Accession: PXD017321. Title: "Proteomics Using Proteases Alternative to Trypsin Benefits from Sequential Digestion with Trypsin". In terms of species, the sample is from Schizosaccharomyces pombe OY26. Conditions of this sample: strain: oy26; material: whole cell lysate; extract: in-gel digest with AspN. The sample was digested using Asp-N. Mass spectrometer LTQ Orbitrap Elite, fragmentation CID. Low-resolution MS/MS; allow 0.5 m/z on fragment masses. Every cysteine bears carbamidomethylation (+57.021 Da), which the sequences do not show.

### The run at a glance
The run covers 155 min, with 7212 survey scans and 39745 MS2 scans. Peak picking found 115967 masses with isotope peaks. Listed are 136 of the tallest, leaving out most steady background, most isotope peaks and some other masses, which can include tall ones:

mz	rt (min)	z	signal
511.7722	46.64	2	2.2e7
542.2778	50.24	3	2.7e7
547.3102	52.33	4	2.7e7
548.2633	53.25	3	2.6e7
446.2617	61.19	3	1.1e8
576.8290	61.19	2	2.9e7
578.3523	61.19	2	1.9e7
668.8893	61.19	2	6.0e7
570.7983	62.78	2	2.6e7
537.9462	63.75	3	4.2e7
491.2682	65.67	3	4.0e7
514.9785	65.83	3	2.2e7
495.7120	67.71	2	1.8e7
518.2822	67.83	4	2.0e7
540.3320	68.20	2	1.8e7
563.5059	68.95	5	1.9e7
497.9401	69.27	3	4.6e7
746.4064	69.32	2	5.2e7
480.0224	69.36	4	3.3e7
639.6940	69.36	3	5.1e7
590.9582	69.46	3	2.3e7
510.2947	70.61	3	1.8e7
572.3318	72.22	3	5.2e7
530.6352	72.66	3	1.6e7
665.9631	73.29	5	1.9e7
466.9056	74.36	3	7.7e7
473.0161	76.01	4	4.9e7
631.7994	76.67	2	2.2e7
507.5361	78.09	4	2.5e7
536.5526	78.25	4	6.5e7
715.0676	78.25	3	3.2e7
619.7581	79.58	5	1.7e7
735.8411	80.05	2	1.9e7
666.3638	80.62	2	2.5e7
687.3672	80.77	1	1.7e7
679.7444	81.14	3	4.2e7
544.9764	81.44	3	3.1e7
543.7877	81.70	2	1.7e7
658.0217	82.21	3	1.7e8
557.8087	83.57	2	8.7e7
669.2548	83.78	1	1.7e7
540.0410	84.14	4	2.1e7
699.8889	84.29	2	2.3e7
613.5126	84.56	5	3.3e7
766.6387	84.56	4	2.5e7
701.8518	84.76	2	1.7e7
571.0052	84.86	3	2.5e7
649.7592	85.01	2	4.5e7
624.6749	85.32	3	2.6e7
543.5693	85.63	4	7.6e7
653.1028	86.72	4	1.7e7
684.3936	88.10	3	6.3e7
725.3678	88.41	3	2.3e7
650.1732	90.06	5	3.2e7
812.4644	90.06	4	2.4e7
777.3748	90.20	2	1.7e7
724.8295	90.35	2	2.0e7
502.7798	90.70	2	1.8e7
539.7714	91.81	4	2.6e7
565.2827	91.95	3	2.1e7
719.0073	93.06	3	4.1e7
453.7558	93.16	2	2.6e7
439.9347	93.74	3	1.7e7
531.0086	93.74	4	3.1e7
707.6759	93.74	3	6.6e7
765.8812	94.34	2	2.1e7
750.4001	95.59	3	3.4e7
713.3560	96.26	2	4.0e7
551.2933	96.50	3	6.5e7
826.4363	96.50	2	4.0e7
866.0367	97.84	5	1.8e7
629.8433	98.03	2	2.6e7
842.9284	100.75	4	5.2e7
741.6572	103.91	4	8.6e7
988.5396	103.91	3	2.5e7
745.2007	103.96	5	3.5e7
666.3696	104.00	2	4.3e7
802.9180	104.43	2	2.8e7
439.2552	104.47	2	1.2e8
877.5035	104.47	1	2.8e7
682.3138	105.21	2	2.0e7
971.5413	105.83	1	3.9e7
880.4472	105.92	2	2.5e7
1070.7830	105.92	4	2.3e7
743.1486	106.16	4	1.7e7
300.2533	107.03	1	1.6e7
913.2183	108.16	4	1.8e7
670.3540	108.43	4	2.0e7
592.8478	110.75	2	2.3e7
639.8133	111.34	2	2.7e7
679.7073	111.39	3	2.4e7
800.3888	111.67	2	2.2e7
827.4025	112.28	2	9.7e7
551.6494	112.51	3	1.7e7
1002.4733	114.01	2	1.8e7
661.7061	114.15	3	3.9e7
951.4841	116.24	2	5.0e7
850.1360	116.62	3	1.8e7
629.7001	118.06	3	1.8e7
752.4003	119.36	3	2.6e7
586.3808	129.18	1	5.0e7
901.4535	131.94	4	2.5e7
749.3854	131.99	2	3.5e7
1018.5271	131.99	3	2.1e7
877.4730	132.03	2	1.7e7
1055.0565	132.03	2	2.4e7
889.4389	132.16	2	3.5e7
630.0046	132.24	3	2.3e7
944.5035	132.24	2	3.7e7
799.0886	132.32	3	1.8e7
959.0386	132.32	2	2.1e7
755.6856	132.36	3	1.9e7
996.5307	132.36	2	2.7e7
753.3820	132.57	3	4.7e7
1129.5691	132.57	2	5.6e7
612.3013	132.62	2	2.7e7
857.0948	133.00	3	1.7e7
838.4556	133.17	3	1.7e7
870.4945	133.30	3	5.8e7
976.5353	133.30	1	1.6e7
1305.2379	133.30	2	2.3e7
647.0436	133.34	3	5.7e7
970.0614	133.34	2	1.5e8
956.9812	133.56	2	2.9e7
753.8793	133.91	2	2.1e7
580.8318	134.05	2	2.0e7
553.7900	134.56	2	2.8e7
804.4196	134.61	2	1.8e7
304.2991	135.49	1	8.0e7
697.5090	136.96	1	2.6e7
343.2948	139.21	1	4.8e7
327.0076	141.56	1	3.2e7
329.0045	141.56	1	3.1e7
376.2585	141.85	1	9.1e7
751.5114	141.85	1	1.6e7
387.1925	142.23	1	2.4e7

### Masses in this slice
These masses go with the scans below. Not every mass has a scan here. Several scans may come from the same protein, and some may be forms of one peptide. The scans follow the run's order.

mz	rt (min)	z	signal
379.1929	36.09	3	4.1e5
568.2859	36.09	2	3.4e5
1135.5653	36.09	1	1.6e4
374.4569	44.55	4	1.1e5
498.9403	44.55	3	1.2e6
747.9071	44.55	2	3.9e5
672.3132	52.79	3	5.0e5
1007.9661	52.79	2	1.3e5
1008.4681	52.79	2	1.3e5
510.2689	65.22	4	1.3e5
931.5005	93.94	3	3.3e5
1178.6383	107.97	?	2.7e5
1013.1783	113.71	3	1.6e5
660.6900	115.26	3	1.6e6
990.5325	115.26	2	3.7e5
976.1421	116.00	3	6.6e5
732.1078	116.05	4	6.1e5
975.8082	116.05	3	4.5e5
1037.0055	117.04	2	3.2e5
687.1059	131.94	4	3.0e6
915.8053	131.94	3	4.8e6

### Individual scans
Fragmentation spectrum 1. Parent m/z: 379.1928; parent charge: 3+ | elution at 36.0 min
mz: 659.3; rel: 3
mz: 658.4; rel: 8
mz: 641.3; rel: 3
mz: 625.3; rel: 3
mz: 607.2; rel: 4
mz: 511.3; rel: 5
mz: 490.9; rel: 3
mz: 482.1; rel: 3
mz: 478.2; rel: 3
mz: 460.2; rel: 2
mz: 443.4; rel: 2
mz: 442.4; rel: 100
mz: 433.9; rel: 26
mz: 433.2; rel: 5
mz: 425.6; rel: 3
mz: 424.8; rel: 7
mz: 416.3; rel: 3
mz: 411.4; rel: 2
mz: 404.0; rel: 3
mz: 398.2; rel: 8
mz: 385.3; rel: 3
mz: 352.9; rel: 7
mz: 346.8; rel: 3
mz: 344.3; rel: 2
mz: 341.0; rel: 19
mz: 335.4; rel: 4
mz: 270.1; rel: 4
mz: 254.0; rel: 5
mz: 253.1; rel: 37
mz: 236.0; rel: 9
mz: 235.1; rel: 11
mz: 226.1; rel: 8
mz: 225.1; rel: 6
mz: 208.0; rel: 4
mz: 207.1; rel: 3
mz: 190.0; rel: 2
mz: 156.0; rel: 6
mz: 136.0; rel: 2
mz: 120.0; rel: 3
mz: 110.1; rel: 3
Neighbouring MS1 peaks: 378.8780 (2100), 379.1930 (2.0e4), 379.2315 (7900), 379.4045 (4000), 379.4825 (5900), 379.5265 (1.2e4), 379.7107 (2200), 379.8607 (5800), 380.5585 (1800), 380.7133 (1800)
Shortlist: {"DHPQFIKNH": "near certain, 99%"}
Source protein: Sulfite reductase [NADPH] subunit beta (sir1, Q1K9C2)
Peak assignments: 156.0 [y1], 270.1 [y2], 398.2 [y3], 511.3 [y4], 658.4 [y5], 442.4 [y7(2+)], 341.0 [y8(3+)], 253.1 [b2], 478.2 [b4], 625.3 [b5], 433.9 [b7(2+)], 490.9 [b8(2+)], 235.1 [b2-18], 460.2 [b4-18], 607.2 [b5-18], 225.1 [a2], 110.1 [Imm-H], 120.0 [Imm-F], 659.3 [y5+i]

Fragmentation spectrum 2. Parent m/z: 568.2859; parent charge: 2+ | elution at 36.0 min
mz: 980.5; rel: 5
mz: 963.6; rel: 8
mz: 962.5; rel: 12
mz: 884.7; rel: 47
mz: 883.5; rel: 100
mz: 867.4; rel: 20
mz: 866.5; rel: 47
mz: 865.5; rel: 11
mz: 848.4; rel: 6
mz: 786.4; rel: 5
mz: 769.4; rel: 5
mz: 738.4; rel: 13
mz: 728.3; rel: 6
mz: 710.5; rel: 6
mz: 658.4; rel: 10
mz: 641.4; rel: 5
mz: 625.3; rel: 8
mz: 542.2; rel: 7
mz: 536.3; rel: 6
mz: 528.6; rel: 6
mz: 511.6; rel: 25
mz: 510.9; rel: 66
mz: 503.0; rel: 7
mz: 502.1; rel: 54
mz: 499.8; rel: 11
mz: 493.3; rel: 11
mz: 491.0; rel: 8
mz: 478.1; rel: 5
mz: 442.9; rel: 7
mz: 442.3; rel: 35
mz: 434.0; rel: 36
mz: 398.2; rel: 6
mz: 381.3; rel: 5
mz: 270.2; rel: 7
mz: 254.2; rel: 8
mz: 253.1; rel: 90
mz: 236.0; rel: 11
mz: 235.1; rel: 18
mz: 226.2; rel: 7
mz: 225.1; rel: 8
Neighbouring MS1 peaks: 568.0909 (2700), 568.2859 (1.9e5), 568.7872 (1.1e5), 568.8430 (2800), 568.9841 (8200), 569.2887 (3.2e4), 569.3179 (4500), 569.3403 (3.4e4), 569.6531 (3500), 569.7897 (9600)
Same neutral mass as scan 1, at another charge and at about the same time. Recurring here: scan 1's b4, b5, b7(2+), b8(2+), y2, y3, y5 and y7(2+).
Shortlist: {"DHPQFIKNH": "near certain, 99%"}
Source protein: Sulfite reductase [NADPH] subunit beta (sir1, Q1K9C2)
Peak assignments: 270.2 [y2], 398.2 [y3], 658.4 [y5], 786.4 [y6], 883.5 [y7], 442.3 [y7(2+)], 510.9 [y8(2+)], 253.1 [b2], 478.1 [b4], 625.3 [b5], 738.4 [b6], 866.5 [b7], 434.0 [b7(2+)], 980.5 [b8], 491.0 [b8(2+)], 381.3 [y3-17], 493.3 [y4-18], 641.4 [y5-17], 769.4 [y6-17], 865.5 [y7-18], 235.1 [b2-18], 848.4 [b7-18], 962.5 [b8-18], 225.1 [a2], 867.4 [b7+i], 884.7 [y7+i], 963.6 [b8-18+i]

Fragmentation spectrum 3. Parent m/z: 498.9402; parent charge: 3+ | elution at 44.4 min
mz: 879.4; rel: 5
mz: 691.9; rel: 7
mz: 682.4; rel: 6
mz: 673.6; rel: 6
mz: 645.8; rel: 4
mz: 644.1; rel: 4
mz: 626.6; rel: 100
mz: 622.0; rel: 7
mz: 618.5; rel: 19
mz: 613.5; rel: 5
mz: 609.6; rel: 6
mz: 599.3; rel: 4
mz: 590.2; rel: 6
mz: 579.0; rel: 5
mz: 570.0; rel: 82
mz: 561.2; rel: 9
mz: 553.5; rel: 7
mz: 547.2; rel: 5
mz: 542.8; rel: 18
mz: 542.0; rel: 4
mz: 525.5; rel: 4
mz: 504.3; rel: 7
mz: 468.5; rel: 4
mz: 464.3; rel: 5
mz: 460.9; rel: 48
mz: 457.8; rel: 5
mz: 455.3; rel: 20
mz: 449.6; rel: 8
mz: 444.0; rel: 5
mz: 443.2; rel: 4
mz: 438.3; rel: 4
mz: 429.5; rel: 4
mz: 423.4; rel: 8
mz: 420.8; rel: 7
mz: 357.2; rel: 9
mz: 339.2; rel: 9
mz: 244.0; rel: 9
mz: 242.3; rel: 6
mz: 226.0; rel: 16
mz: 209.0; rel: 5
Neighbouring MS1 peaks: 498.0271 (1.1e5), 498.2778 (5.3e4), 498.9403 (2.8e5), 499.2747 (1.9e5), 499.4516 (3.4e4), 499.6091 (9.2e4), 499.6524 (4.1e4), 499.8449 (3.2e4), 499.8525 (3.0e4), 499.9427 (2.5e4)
Shortlist: {"DKIYYNRPGKQL": "near certain, 99%"}
Source protein: Sulfite reductase [NADPH] subunit beta (sir1, Q1K9C2)
Peak assignments: 570.0 [y9(2+)], 626.6 [y10(2+)], 460.9 [y11(3+)], 244.0 [b2], 357.2 [b3], 618.5 [b10(2+)], 682.4 [b11(2+)], 226.0 [b2-18], 339.2 [b3-18], 455.3 [b11(3+) or y11-17(3+)], 561.2 [y9-17(2+) or y9-18(2+)]

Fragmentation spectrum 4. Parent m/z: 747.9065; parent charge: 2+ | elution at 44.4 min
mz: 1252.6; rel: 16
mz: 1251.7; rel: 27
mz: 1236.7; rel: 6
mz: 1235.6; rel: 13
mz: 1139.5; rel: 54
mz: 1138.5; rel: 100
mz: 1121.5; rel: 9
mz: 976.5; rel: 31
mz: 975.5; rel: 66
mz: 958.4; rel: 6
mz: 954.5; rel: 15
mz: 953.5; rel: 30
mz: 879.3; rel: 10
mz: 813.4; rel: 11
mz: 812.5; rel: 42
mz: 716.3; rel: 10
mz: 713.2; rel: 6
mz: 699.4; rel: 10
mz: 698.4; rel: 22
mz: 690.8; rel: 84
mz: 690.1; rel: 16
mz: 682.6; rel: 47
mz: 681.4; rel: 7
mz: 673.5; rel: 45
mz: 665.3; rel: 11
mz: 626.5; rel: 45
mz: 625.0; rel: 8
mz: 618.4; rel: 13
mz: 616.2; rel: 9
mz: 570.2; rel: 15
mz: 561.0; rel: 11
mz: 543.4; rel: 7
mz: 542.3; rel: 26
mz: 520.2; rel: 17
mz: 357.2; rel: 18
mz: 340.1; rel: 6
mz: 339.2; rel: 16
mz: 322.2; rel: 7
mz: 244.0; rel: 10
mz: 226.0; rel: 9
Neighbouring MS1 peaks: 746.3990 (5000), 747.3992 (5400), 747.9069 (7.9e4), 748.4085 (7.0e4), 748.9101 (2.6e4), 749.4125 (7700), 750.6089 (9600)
Same neutral mass as scan 3, at another charge and at about the same time. The peaks in common include scan 3's b2, b3, b10(2+), b11(2+) and y10(2+).
Shortlist: {"DKIYYNRPGKQL": "near certain, 99%"}
Source protein: Sulfite reductase [NADPH] subunit beta (sir1, Q1K9C2)
Peak assignments: 542.3 [y5], 698.4 [y6], 812.5 [y7], 975.5 [y8], 1138.5 [y9], 1251.7 [y10], 626.5 [y10(2+)], 690.8 [y11(2+)], 244.0 [b2], 357.2 [b3], 520.2 [b4], 953.5 [b7], 1235.6 [b10], 618.4 [b10(2+)], 682.6 [b11(2+)], 681.4 [y6-17], 958.4 [y8-17], 1121.5 [y9-17], 226.0 [b2-18], 339.2 [b3-18], 665.3 [b5-18], 543.4 [y5+i], 699.4 [y6+i], 813.4 [y7+i], 954.5 [b7+i], 976.5 [y8+i], 1139.5 [y9+i], 1236.7 [b10+i], 1252.6 [y10+i]

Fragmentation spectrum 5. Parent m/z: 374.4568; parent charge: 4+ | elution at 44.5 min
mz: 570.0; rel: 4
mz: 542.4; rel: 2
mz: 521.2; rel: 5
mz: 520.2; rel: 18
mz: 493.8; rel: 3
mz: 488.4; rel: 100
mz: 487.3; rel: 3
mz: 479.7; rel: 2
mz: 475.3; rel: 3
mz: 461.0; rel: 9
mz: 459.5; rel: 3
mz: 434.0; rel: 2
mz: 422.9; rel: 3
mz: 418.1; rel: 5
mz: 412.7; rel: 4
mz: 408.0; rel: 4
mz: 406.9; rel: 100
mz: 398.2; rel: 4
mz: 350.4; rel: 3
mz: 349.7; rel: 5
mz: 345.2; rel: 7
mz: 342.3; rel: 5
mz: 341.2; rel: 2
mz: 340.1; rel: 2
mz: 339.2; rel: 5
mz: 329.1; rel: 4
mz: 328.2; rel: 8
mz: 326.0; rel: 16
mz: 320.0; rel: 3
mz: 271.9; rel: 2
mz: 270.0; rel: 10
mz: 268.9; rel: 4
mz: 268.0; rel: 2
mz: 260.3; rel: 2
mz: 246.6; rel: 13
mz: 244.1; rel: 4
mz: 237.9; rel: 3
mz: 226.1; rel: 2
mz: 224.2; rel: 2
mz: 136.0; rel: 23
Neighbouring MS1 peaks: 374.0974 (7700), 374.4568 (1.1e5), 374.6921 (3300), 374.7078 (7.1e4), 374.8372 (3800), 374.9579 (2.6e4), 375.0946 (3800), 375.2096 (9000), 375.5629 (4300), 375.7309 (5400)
Same neutral mass as scan 4, at another charge and at about the same time. Recurring here: scan 4's b2, b4 and y5.
Shortlist: {"DKIYYNRPGKQL": "near certain, 99%"}
Source protein: Sulfite reductase [NADPH] subunit beta (sir1, Q1K9C2)
Peak assignments: 260.3 [y2], 542.4 [y5], 406.9 [y7(2+)], 488.4 [y8(2+)], 326.0 [y8(3+)], 461.0 [y11(3+)], 244.1 [b2], 520.2 [b4], 136.0 [Imm-Y], 521.2 [b4+i]

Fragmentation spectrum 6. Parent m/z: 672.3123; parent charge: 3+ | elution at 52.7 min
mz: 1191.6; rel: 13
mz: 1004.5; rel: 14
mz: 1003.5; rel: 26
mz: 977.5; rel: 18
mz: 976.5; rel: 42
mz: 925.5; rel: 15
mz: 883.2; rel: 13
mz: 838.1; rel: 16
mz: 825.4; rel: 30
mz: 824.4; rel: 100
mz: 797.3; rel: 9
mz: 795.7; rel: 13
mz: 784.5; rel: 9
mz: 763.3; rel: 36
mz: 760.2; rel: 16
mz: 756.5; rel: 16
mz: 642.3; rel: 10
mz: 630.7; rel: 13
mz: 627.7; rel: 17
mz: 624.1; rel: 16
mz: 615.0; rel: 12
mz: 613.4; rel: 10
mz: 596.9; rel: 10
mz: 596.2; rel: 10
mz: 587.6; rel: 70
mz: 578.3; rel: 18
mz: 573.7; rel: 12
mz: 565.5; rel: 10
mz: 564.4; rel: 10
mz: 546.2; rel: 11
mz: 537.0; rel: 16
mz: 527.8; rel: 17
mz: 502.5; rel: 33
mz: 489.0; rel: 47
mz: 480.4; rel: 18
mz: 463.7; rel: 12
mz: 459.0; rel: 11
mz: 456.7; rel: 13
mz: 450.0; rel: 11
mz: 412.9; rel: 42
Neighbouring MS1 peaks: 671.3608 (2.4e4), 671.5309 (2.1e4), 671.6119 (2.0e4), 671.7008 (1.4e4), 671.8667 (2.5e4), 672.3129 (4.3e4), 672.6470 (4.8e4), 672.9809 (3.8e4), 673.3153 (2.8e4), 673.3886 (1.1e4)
Shortlist: {"DVARNVTCSSTPNNETIH": "very likely, 90%"}
Source protein: Sulfite reductase [NADPH] subunit beta (sir1, Q1K9C2)
Peak assignments: 613.4 [y5], 824.4 [y7], 412.9 [y7(2+)], 925.5 [y8], 630.7 [y11(2+)], 756.5 [b7], 459.0 [b8(2+)], 1003.5 [b9], 502.5 [b9(2+)], 546.2 [b10(2+)], 1191.6 [b11], 537.0 [b10-18(2+)], 587.6 [b11-18(2+)], 596.2 [b11(2+) or y5-17], 825.4 [y7+i], 1004.5 [b9+i]

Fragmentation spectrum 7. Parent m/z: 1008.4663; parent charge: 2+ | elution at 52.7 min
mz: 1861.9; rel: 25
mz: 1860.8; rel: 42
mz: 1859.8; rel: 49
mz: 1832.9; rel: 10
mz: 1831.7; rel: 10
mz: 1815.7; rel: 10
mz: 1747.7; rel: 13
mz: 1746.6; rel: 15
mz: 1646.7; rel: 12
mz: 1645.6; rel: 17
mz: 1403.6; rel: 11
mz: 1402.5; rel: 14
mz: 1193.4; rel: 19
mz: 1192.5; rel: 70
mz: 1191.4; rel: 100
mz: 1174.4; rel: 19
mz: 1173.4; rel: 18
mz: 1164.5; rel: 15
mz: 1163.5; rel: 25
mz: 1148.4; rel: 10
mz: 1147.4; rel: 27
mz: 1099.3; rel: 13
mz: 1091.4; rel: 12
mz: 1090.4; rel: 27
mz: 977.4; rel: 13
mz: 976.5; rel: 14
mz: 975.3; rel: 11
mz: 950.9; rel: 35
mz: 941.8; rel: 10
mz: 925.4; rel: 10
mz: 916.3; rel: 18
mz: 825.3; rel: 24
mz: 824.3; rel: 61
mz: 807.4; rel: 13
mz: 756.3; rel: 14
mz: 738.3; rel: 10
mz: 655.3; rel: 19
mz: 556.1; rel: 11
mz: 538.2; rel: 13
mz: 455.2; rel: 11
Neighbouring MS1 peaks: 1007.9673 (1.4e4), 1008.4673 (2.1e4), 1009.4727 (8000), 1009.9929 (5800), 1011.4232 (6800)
Shortlist: {"DVARNVTCSSTPNNETIH selected as M+1": "near certain, 99%"}
Source protein: Sulfite reductase [NADPH] subunit beta (sir1, Q1K9C2)
Peak assignments: 824.3 [y7], 925.4 [y8], 1099.3 [y10], 950.9 [y17(2+)], 556.1 [b5], 655.3 [b6], 756.3 [b7], 916.3 [b8], 1090.4 [b10], 1191.4 [b11], 1402.5 [b13], 1645.6 [b15], 1746.6 [b16], 1859.8 [b17], 538.2 [b5-18], 738.3 [b7-18], 1173.4 [b11-18], 1174.4 [b11-17], 975.3 [a9], 1163.5 [a11], 1831.7 [a17], 825.3 [y7+i], 1091.4 [b10+i], 1192.5 [b11+i], 1403.6 [b13+i], 1646.7 [b15+i], 1747.7 [b16+i], 1860.8 [b17+i]

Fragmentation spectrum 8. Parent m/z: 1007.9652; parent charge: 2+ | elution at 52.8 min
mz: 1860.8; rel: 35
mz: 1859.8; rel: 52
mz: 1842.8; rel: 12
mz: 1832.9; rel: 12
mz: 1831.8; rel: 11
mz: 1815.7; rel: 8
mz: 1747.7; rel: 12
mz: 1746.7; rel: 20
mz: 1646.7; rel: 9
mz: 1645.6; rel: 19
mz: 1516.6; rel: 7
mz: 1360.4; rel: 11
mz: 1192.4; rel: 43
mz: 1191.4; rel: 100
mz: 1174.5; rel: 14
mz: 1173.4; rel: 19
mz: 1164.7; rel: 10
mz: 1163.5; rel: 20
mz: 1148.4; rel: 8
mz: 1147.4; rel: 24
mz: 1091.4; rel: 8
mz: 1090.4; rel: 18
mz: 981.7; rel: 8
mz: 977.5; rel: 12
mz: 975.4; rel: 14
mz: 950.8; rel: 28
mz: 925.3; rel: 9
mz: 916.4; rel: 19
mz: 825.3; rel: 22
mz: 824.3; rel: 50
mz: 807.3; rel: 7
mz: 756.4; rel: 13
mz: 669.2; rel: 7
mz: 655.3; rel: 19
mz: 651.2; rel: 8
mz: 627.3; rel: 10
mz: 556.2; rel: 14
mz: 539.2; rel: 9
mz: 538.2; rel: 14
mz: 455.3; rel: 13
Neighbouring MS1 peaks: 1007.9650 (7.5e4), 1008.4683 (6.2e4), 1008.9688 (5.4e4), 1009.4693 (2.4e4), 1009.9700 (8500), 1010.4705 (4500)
Same neutral mass as scan 6, at another charge and at about the same time. Recurring here: that scan's b7, b11, y7 and y8.
Shortlist: {"DVARNVTCSSTPNNETIH": "near certain, 99%"}
Source protein: Sulfite reductase [NADPH] subunit beta (sir1, Q1K9C2)
Peak assignments: 824.3 [y7], 925.3 [y8], 1360.4 [y12], 556.2 [b5], 655.3 [b6], 756.4 [b7], 916.4 [b8], 1090.4 [b10], 1191.4 [b11], 1516.6 [b14], 1645.6 [b15], 1746.7 [b16], 1859.8 [b17], 807.3 [y7-17], 538.2 [b5-18], 1173.4 [b11-18], 1842.8 [b17-17], 627.3 [a6], 975.4 [a9], 1163.5 [a11], 1831.8 [a17], 825.3 [y7+i], 1091.4 [b10+i], 1192.4 [b11+i], 1646.7 [b15+i], 1747.7 [b16+i], 1860.8 [b17+i]

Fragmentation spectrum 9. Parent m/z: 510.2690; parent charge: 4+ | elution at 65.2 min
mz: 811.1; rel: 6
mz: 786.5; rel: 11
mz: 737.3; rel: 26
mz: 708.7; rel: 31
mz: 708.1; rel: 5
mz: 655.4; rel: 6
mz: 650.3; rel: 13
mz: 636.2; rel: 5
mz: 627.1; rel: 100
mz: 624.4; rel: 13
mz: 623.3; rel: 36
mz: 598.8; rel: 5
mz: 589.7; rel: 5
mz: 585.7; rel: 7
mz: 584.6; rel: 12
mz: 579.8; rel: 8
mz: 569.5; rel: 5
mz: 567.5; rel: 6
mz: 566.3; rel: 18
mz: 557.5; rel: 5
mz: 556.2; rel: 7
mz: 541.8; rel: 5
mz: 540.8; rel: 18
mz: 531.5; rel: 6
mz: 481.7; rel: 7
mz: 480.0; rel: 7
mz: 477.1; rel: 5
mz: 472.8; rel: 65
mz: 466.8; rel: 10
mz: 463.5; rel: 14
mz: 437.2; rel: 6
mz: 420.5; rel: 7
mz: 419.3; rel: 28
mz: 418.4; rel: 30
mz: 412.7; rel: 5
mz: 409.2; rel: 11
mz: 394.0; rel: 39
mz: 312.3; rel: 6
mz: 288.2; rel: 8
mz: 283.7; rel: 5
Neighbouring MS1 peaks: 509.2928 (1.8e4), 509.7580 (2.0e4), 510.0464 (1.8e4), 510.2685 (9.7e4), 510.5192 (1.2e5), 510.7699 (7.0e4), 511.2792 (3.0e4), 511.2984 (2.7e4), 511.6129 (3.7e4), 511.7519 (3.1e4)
Shortlist: {"DERKKQGLEPAYGFMIR": "very likely, 90%"}
Source protein: Sulfite reductase [NADPH] subunit beta (sir1, Q1K9C2)
Peak assignments: 288.2 [y2], 419.3 [y3], 566.3 [y4], 283.7 [y4(2+)], 623.3 [y5], 312.3 [y5(2+)], 786.5 [y6], 394.0 [y6(2+)], 418.4 [b11(3+)], 708.7 [b12(2+)], 472.8 [b12(3+)], 737.3 [b13(2+)], 584.6 [b15(3+)], 540.8 [b14(3+) or y14-18(3+)], 627.1 [b11(2+) or y11(2+)], 420.5 [y3+i], 567.5 [y4+i], 624.4 [y5+i]

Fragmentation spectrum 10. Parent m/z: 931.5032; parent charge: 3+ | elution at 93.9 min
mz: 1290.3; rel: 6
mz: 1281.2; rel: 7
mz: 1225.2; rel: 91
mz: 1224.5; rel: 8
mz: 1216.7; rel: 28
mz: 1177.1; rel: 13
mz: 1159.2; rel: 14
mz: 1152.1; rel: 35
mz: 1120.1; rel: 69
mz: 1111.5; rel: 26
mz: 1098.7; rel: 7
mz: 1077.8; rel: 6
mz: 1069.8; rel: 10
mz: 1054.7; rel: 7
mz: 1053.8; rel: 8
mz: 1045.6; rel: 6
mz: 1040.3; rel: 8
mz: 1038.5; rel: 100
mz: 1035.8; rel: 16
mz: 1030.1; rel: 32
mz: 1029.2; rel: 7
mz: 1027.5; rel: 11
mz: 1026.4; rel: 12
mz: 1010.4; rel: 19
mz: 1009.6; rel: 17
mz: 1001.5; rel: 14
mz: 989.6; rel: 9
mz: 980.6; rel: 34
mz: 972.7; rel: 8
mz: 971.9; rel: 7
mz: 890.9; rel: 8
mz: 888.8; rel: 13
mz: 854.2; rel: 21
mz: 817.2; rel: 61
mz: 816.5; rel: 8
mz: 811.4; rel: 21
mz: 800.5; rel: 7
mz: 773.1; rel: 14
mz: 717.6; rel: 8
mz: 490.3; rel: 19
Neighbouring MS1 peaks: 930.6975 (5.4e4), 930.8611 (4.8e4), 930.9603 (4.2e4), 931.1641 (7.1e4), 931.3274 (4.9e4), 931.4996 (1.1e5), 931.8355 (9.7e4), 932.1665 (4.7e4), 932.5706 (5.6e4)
Shortlist: {"DVEPLYGPTYLPRKFKVGVAAPPYN selected as M+1": "likely, 80%", "DVEPLYGPTYLPRKFKVGVAAPPYN[Deamidated]": "long shot, 10%"}
The 1 Da shift has two readings: isotope or deamidation.
Source protein: Sulfite reductase [NADPH] subunit beta (sir1, Q1K9C2)
Peak assignments for the leading candidate: 490.3 [y4], 1009.6 [y18(2+)], 1038.5 [y19(2+)], 1120.1 [y20(2+)], 817.2 [y22(3+)], 717.6 [b6], 972.7 [b9], 888.8 [b15(2+)], 800.5 [b22(3+)], 1029.2 [y19-18(2+)]

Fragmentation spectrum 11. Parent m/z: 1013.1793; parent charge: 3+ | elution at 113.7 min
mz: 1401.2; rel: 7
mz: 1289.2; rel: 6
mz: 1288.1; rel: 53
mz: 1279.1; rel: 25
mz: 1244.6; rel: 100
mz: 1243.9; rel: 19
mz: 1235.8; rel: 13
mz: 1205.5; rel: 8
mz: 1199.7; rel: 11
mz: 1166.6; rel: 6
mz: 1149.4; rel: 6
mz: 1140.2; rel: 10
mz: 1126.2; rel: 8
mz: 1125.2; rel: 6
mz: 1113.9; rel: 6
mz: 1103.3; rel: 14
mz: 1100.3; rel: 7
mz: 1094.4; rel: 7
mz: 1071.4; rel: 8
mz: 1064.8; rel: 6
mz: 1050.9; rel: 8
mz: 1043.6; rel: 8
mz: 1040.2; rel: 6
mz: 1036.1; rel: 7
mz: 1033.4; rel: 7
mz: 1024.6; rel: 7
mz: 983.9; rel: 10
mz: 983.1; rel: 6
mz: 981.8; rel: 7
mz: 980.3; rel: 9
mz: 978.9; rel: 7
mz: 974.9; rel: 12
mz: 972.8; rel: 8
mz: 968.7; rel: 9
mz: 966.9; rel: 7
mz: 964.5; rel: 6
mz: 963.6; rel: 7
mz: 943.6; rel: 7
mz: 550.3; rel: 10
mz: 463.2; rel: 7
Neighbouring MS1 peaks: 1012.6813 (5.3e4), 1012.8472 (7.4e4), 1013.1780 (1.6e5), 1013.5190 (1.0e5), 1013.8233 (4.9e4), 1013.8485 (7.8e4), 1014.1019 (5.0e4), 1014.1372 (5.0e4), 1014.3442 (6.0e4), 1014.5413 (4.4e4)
Shortlist: {"DWVIRAGIITAVEN[Deamidated]GGANGAVHEGVSPEAF": "long shot, 35%", "DWVIRAGIITAVENGGAN[Deamidated]GAVHEGVSPEAF": "long shot, 35%", "DWVIRAGIITAVENGGANGAVHEGVSPEAF selected as M+1": "long shot, 20%"}
The 1 Da shift has two readings: isotope or deamidation.
Source protein: Sulfite reductase [NADPH] subunit beta (sir1, Q1K9C2)
Peak assignments for the leading candidate: 463.2 [y4], 550.3 [y5], 1071.4 [y10], 1199.7 [y12], 1149.4 [y24(2+)], 1024.6 [b9], 983.9 [b20(2+)], 1033.4 [b21(2+)], 1166.6 [b23(2+)], 1244.6 [b25(2+)], 1288.1 [b26(2+)], 1401.2 [b28(2+)], 1140.2 [y24-18(2+)], 1235.8 [b25-18(2+)], 1279.1 [b26-18(2+)], 974.9 [y29(3+) or b20-18(2+)]

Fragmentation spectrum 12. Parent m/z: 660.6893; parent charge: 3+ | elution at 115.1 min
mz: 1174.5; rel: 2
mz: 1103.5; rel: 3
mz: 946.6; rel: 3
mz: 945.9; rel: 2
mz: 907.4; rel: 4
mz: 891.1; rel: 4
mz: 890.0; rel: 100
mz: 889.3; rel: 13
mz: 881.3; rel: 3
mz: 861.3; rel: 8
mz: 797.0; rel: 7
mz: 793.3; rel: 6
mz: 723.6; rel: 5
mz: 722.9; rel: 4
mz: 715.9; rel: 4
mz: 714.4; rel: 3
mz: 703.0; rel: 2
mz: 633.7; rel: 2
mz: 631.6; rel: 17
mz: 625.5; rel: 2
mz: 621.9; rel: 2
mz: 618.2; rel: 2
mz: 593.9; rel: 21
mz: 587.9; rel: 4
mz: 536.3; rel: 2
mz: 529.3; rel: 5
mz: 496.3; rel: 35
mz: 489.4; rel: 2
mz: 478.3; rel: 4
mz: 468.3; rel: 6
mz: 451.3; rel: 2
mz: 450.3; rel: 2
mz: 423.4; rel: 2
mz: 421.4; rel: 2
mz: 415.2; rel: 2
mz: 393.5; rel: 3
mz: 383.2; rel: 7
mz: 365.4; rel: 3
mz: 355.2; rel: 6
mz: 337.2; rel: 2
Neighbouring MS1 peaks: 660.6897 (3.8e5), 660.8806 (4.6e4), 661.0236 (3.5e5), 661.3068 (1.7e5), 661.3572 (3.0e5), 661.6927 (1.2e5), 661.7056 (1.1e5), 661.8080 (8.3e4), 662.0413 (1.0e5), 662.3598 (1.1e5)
Shortlist: {"DIKQASNFLRGTIFEGLA": "toss-up, 60%", "anything else": "toss-up, 40%"}
Source protein: Sulfite reductase [NADPH] subunit beta (sir1, Q1K9C2), if the peptide is right
Peak assignments: 536.3 [y5], 722.9 [b13(2+)], 861.3 [b15(2+)], 889.3 [b16(2+)], 468.3 [b4-17]

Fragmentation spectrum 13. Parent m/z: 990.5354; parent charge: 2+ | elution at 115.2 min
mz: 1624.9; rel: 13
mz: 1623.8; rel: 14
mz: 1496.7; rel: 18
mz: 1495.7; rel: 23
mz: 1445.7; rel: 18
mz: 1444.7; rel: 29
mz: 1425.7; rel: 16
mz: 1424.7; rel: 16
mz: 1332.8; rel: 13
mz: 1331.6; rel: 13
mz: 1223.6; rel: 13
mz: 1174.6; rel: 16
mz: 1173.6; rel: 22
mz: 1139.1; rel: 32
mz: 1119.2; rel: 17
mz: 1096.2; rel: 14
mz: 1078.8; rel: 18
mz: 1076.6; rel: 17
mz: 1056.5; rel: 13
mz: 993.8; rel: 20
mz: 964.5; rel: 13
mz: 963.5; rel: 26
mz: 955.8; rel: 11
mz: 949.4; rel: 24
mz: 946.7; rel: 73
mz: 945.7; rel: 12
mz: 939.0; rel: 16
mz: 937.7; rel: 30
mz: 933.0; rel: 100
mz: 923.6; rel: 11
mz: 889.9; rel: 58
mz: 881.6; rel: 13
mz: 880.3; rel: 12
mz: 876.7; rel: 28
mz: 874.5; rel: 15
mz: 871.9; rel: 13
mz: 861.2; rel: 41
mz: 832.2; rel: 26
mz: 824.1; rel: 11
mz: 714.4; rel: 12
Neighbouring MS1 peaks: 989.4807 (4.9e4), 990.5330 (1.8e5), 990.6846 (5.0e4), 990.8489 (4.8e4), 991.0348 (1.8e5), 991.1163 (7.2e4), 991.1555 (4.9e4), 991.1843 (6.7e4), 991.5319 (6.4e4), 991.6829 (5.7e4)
Shortlist: {"DIKQASNFLRGTIFEGLA": "near certain, 99%"}
Source protein: Sulfite reductase [NADPH] subunit beta (sir1, Q1K9C2)
Peak assignments: 963.5 [y9], 1076.6 [y10], 1223.6 [y11], 1424.7 [y13], 1495.7 [y14], 1623.8 [y15], 933.0 [y17(2+)], 1173.6 [b10], 1331.6 [b12], 1444.7 [b13], 861.2 [b15(2+)], 889.9 [b16(2+)], 964.5 [y9+i], 1174.6 [b10+i], 1425.7 [y13+i], 1445.7 [b13+i], 1496.7 [y14+i], 1624.9 [y15+i]

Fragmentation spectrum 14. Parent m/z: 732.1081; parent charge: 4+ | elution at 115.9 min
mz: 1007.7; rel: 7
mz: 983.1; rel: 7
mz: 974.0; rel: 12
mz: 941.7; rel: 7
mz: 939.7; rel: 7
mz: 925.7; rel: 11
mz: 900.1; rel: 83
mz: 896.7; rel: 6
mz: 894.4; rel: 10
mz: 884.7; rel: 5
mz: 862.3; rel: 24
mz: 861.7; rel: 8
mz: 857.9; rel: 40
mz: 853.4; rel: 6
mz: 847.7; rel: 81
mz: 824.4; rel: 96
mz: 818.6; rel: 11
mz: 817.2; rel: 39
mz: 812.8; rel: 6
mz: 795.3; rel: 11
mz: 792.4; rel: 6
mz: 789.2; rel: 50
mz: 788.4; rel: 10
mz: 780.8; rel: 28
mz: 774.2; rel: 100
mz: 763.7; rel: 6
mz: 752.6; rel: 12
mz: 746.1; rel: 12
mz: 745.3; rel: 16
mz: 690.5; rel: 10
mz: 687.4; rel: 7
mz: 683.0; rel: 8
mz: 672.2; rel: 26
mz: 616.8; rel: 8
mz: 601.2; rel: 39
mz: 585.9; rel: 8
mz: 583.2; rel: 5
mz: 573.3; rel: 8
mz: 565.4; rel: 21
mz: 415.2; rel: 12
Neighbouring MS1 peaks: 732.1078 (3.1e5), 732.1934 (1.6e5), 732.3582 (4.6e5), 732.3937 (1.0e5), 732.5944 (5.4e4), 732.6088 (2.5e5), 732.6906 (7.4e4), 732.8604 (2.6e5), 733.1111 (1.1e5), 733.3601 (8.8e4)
Shortlist: {"DLNLSELKYGVFGFGDYEYWPRKE": "near certain, 99%"}
Source protein: Sulfite reductase [NADPH] subunit beta (sir1, Q1K9C2)
Peak assignments: 585.9 [y8(2+)], 745.3 [y11(2+)], 774.2 [y12(2+)], 847.7 [y13(2+)], 565.4 [y13(3+)], 925.7 [y15(2+)], 795.3 [y19(3+)], 824.4 [y20(3+)], 900.1 [y22(3+)], 672.2 [b6], 616.8 [b11(2+)], 690.5 [b12(2+)], 792.4 [b14(2+)], 415.2 [y3-17]

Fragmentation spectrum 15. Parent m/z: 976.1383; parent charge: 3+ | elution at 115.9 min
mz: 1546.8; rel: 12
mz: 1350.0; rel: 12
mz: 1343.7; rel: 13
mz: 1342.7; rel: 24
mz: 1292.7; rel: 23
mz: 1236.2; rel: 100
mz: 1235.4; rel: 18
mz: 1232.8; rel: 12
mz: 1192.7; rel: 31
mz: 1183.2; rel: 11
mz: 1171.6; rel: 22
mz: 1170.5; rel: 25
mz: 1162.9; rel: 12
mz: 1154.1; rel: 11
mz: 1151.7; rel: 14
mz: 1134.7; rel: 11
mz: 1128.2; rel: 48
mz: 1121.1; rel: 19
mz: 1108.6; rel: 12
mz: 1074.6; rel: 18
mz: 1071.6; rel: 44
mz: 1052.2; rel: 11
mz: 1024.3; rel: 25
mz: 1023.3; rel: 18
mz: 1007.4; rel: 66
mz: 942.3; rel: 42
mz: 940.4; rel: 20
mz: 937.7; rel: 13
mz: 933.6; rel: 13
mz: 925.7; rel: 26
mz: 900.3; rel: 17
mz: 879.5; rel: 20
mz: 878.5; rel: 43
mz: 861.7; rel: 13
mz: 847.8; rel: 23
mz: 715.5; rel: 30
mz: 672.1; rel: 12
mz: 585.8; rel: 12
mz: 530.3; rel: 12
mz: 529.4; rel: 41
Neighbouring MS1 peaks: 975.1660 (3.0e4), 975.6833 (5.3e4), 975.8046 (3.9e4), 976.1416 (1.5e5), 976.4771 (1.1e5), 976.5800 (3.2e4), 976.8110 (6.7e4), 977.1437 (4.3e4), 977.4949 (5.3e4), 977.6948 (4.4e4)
Shortlist: no peptide assigned

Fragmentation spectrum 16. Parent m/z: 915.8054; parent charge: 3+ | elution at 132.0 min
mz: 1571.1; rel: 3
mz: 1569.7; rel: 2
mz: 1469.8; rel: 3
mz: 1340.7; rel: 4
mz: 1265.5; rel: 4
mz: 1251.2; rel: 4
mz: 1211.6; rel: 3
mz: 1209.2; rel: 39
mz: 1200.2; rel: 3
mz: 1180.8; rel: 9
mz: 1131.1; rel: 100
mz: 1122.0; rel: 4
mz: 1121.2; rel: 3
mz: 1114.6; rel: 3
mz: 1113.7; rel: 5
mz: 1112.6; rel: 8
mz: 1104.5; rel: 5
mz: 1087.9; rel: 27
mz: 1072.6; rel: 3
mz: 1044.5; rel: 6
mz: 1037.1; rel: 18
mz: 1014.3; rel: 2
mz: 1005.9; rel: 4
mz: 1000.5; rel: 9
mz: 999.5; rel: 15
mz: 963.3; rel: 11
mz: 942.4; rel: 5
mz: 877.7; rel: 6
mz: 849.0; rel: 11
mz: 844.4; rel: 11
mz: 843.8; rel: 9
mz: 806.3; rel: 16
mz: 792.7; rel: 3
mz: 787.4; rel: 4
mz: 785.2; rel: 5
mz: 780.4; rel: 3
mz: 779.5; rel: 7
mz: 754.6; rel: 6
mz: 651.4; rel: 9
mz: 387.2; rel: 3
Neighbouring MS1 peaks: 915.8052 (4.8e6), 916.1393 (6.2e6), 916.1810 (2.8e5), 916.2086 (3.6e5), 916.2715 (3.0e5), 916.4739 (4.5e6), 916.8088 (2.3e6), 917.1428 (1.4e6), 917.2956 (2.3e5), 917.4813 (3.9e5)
Shortlist: {"DTLGVSTFVEKVEEVLGYKFEEAR": "near certain, 99%"}
Source protein: Sulfite reductase [NADPH] subunit beta (sir1, Q1K9C2)
Peak assignments: 651.4 [y5], 779.5 [y6], 942.4 [y7], 999.5 [y8], 1112.6 [y9], 1211.6 [y10], 1340.7 [y11], 1469.8 [y12], 785.2 [y13(2+)], 849.0 [y14(2+)], 963.3 [y16(2+)], 787.4 [y20(3+)], 806.3 [y21(3+)], 1265.5 [y22(2+)], 843.8 [y22(3+)], 877.7 [y23(3+)], 387.2 [b4], 780.4 [y6+i], 1000.5 [y8+i], 1113.7 [y9+i]

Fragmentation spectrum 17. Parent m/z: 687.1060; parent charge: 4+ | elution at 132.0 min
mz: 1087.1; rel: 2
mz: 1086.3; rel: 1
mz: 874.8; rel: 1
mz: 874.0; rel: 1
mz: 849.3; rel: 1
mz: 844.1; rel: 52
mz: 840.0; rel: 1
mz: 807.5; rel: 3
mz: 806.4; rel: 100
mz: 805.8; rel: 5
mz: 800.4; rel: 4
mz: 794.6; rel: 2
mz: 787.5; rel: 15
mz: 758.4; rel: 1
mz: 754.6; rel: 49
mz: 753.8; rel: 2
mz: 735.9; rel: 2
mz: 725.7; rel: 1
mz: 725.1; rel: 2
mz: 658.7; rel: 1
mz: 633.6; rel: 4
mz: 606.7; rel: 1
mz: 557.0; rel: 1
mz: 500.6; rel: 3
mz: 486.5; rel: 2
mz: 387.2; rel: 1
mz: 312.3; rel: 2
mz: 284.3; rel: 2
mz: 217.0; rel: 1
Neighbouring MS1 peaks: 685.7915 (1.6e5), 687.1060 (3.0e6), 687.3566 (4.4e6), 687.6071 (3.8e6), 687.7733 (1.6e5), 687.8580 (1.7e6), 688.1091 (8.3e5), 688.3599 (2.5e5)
Same neutral mass as scan 16, in a different charge state and at about the same time. The peaks in common include scan 16's y20(3+), y21(3+) and y22(3+).
Shortlist: {"DTLGVSTFVEKVEEVLGYKFEEAR": "very likely, 90%"}
Source protein: Sulfite reductase [NADPH] subunit beta (sir1, Q1K9C2)
Peak assignments: 500.6 [y8(2+)], 1087.1 [y18(2+)], 725.1 [y18(3+)], 787.5 [y20(3+)], 806.4 [y21(3+)], 844.1 [y22(3+)], 312.3 [b3-18]

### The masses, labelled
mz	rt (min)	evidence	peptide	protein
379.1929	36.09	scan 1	DHPQFIKNH	sir1
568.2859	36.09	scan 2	DHPQFIKNH	sir1
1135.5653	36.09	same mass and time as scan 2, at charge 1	DHPQFIKNH	sir1
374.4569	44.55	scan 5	DKIYYNRPGKQL	sir1
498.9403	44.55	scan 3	DKIYYNRPGKQL	sir1
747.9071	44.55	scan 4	DKIYYNRPGKQL	sir1
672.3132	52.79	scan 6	DVARNVTCSSTPNNETIH	sir1
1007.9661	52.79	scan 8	DVARNVTCSSTPNNETIH	sir1
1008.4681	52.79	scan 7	DVARNVTCSSTPNNETIH selected as M+1	sir1
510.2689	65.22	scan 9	DERKKQGLEPAYGFMIR	sir1
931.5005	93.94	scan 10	DVEPLYGPTYLPRKFKVGVAAPPYN selected as M+1 (uncertain)	sir1
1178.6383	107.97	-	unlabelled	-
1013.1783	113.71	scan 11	DWVIRAGIITAVEN[Deamidated]GGANGAVHEGVSPEAF (uncertain)	sir1
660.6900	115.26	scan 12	DIKQASNFLRGTIFEGLA (uncertain)	sir1, if the peptide is right
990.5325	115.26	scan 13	DIKQASNFLRGTIFEGLA	sir1
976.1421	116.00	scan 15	unlabelled	-
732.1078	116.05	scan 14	DLNLSELKYGVFGFGDYEYWPRKE	sir1
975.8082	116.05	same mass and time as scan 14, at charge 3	DLNLSELKYGVFGFGDYEYWPRKE	sir1
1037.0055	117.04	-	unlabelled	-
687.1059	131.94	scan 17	DTLGVSTFVEKVEEVLGYKFEEAR	sir1
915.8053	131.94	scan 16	DTLGVSTFVEKVEEVLGYKFEEAR	sir1

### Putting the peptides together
- Scans 1, 2, 3, 4, 5, 6, 7, 8, 9, 10, 11, 13, 14, 16 and 17: 9 peptides of Sulfite reductase [NADPH] subunit beta (sir1, Q1K9C2). These scans cover residues 803-838, 898-915, 945-961, 1027-1044, 1088-1112, 1198-1230 and 1444-1473 of its 1473 residues. Scan 12 may belong here too.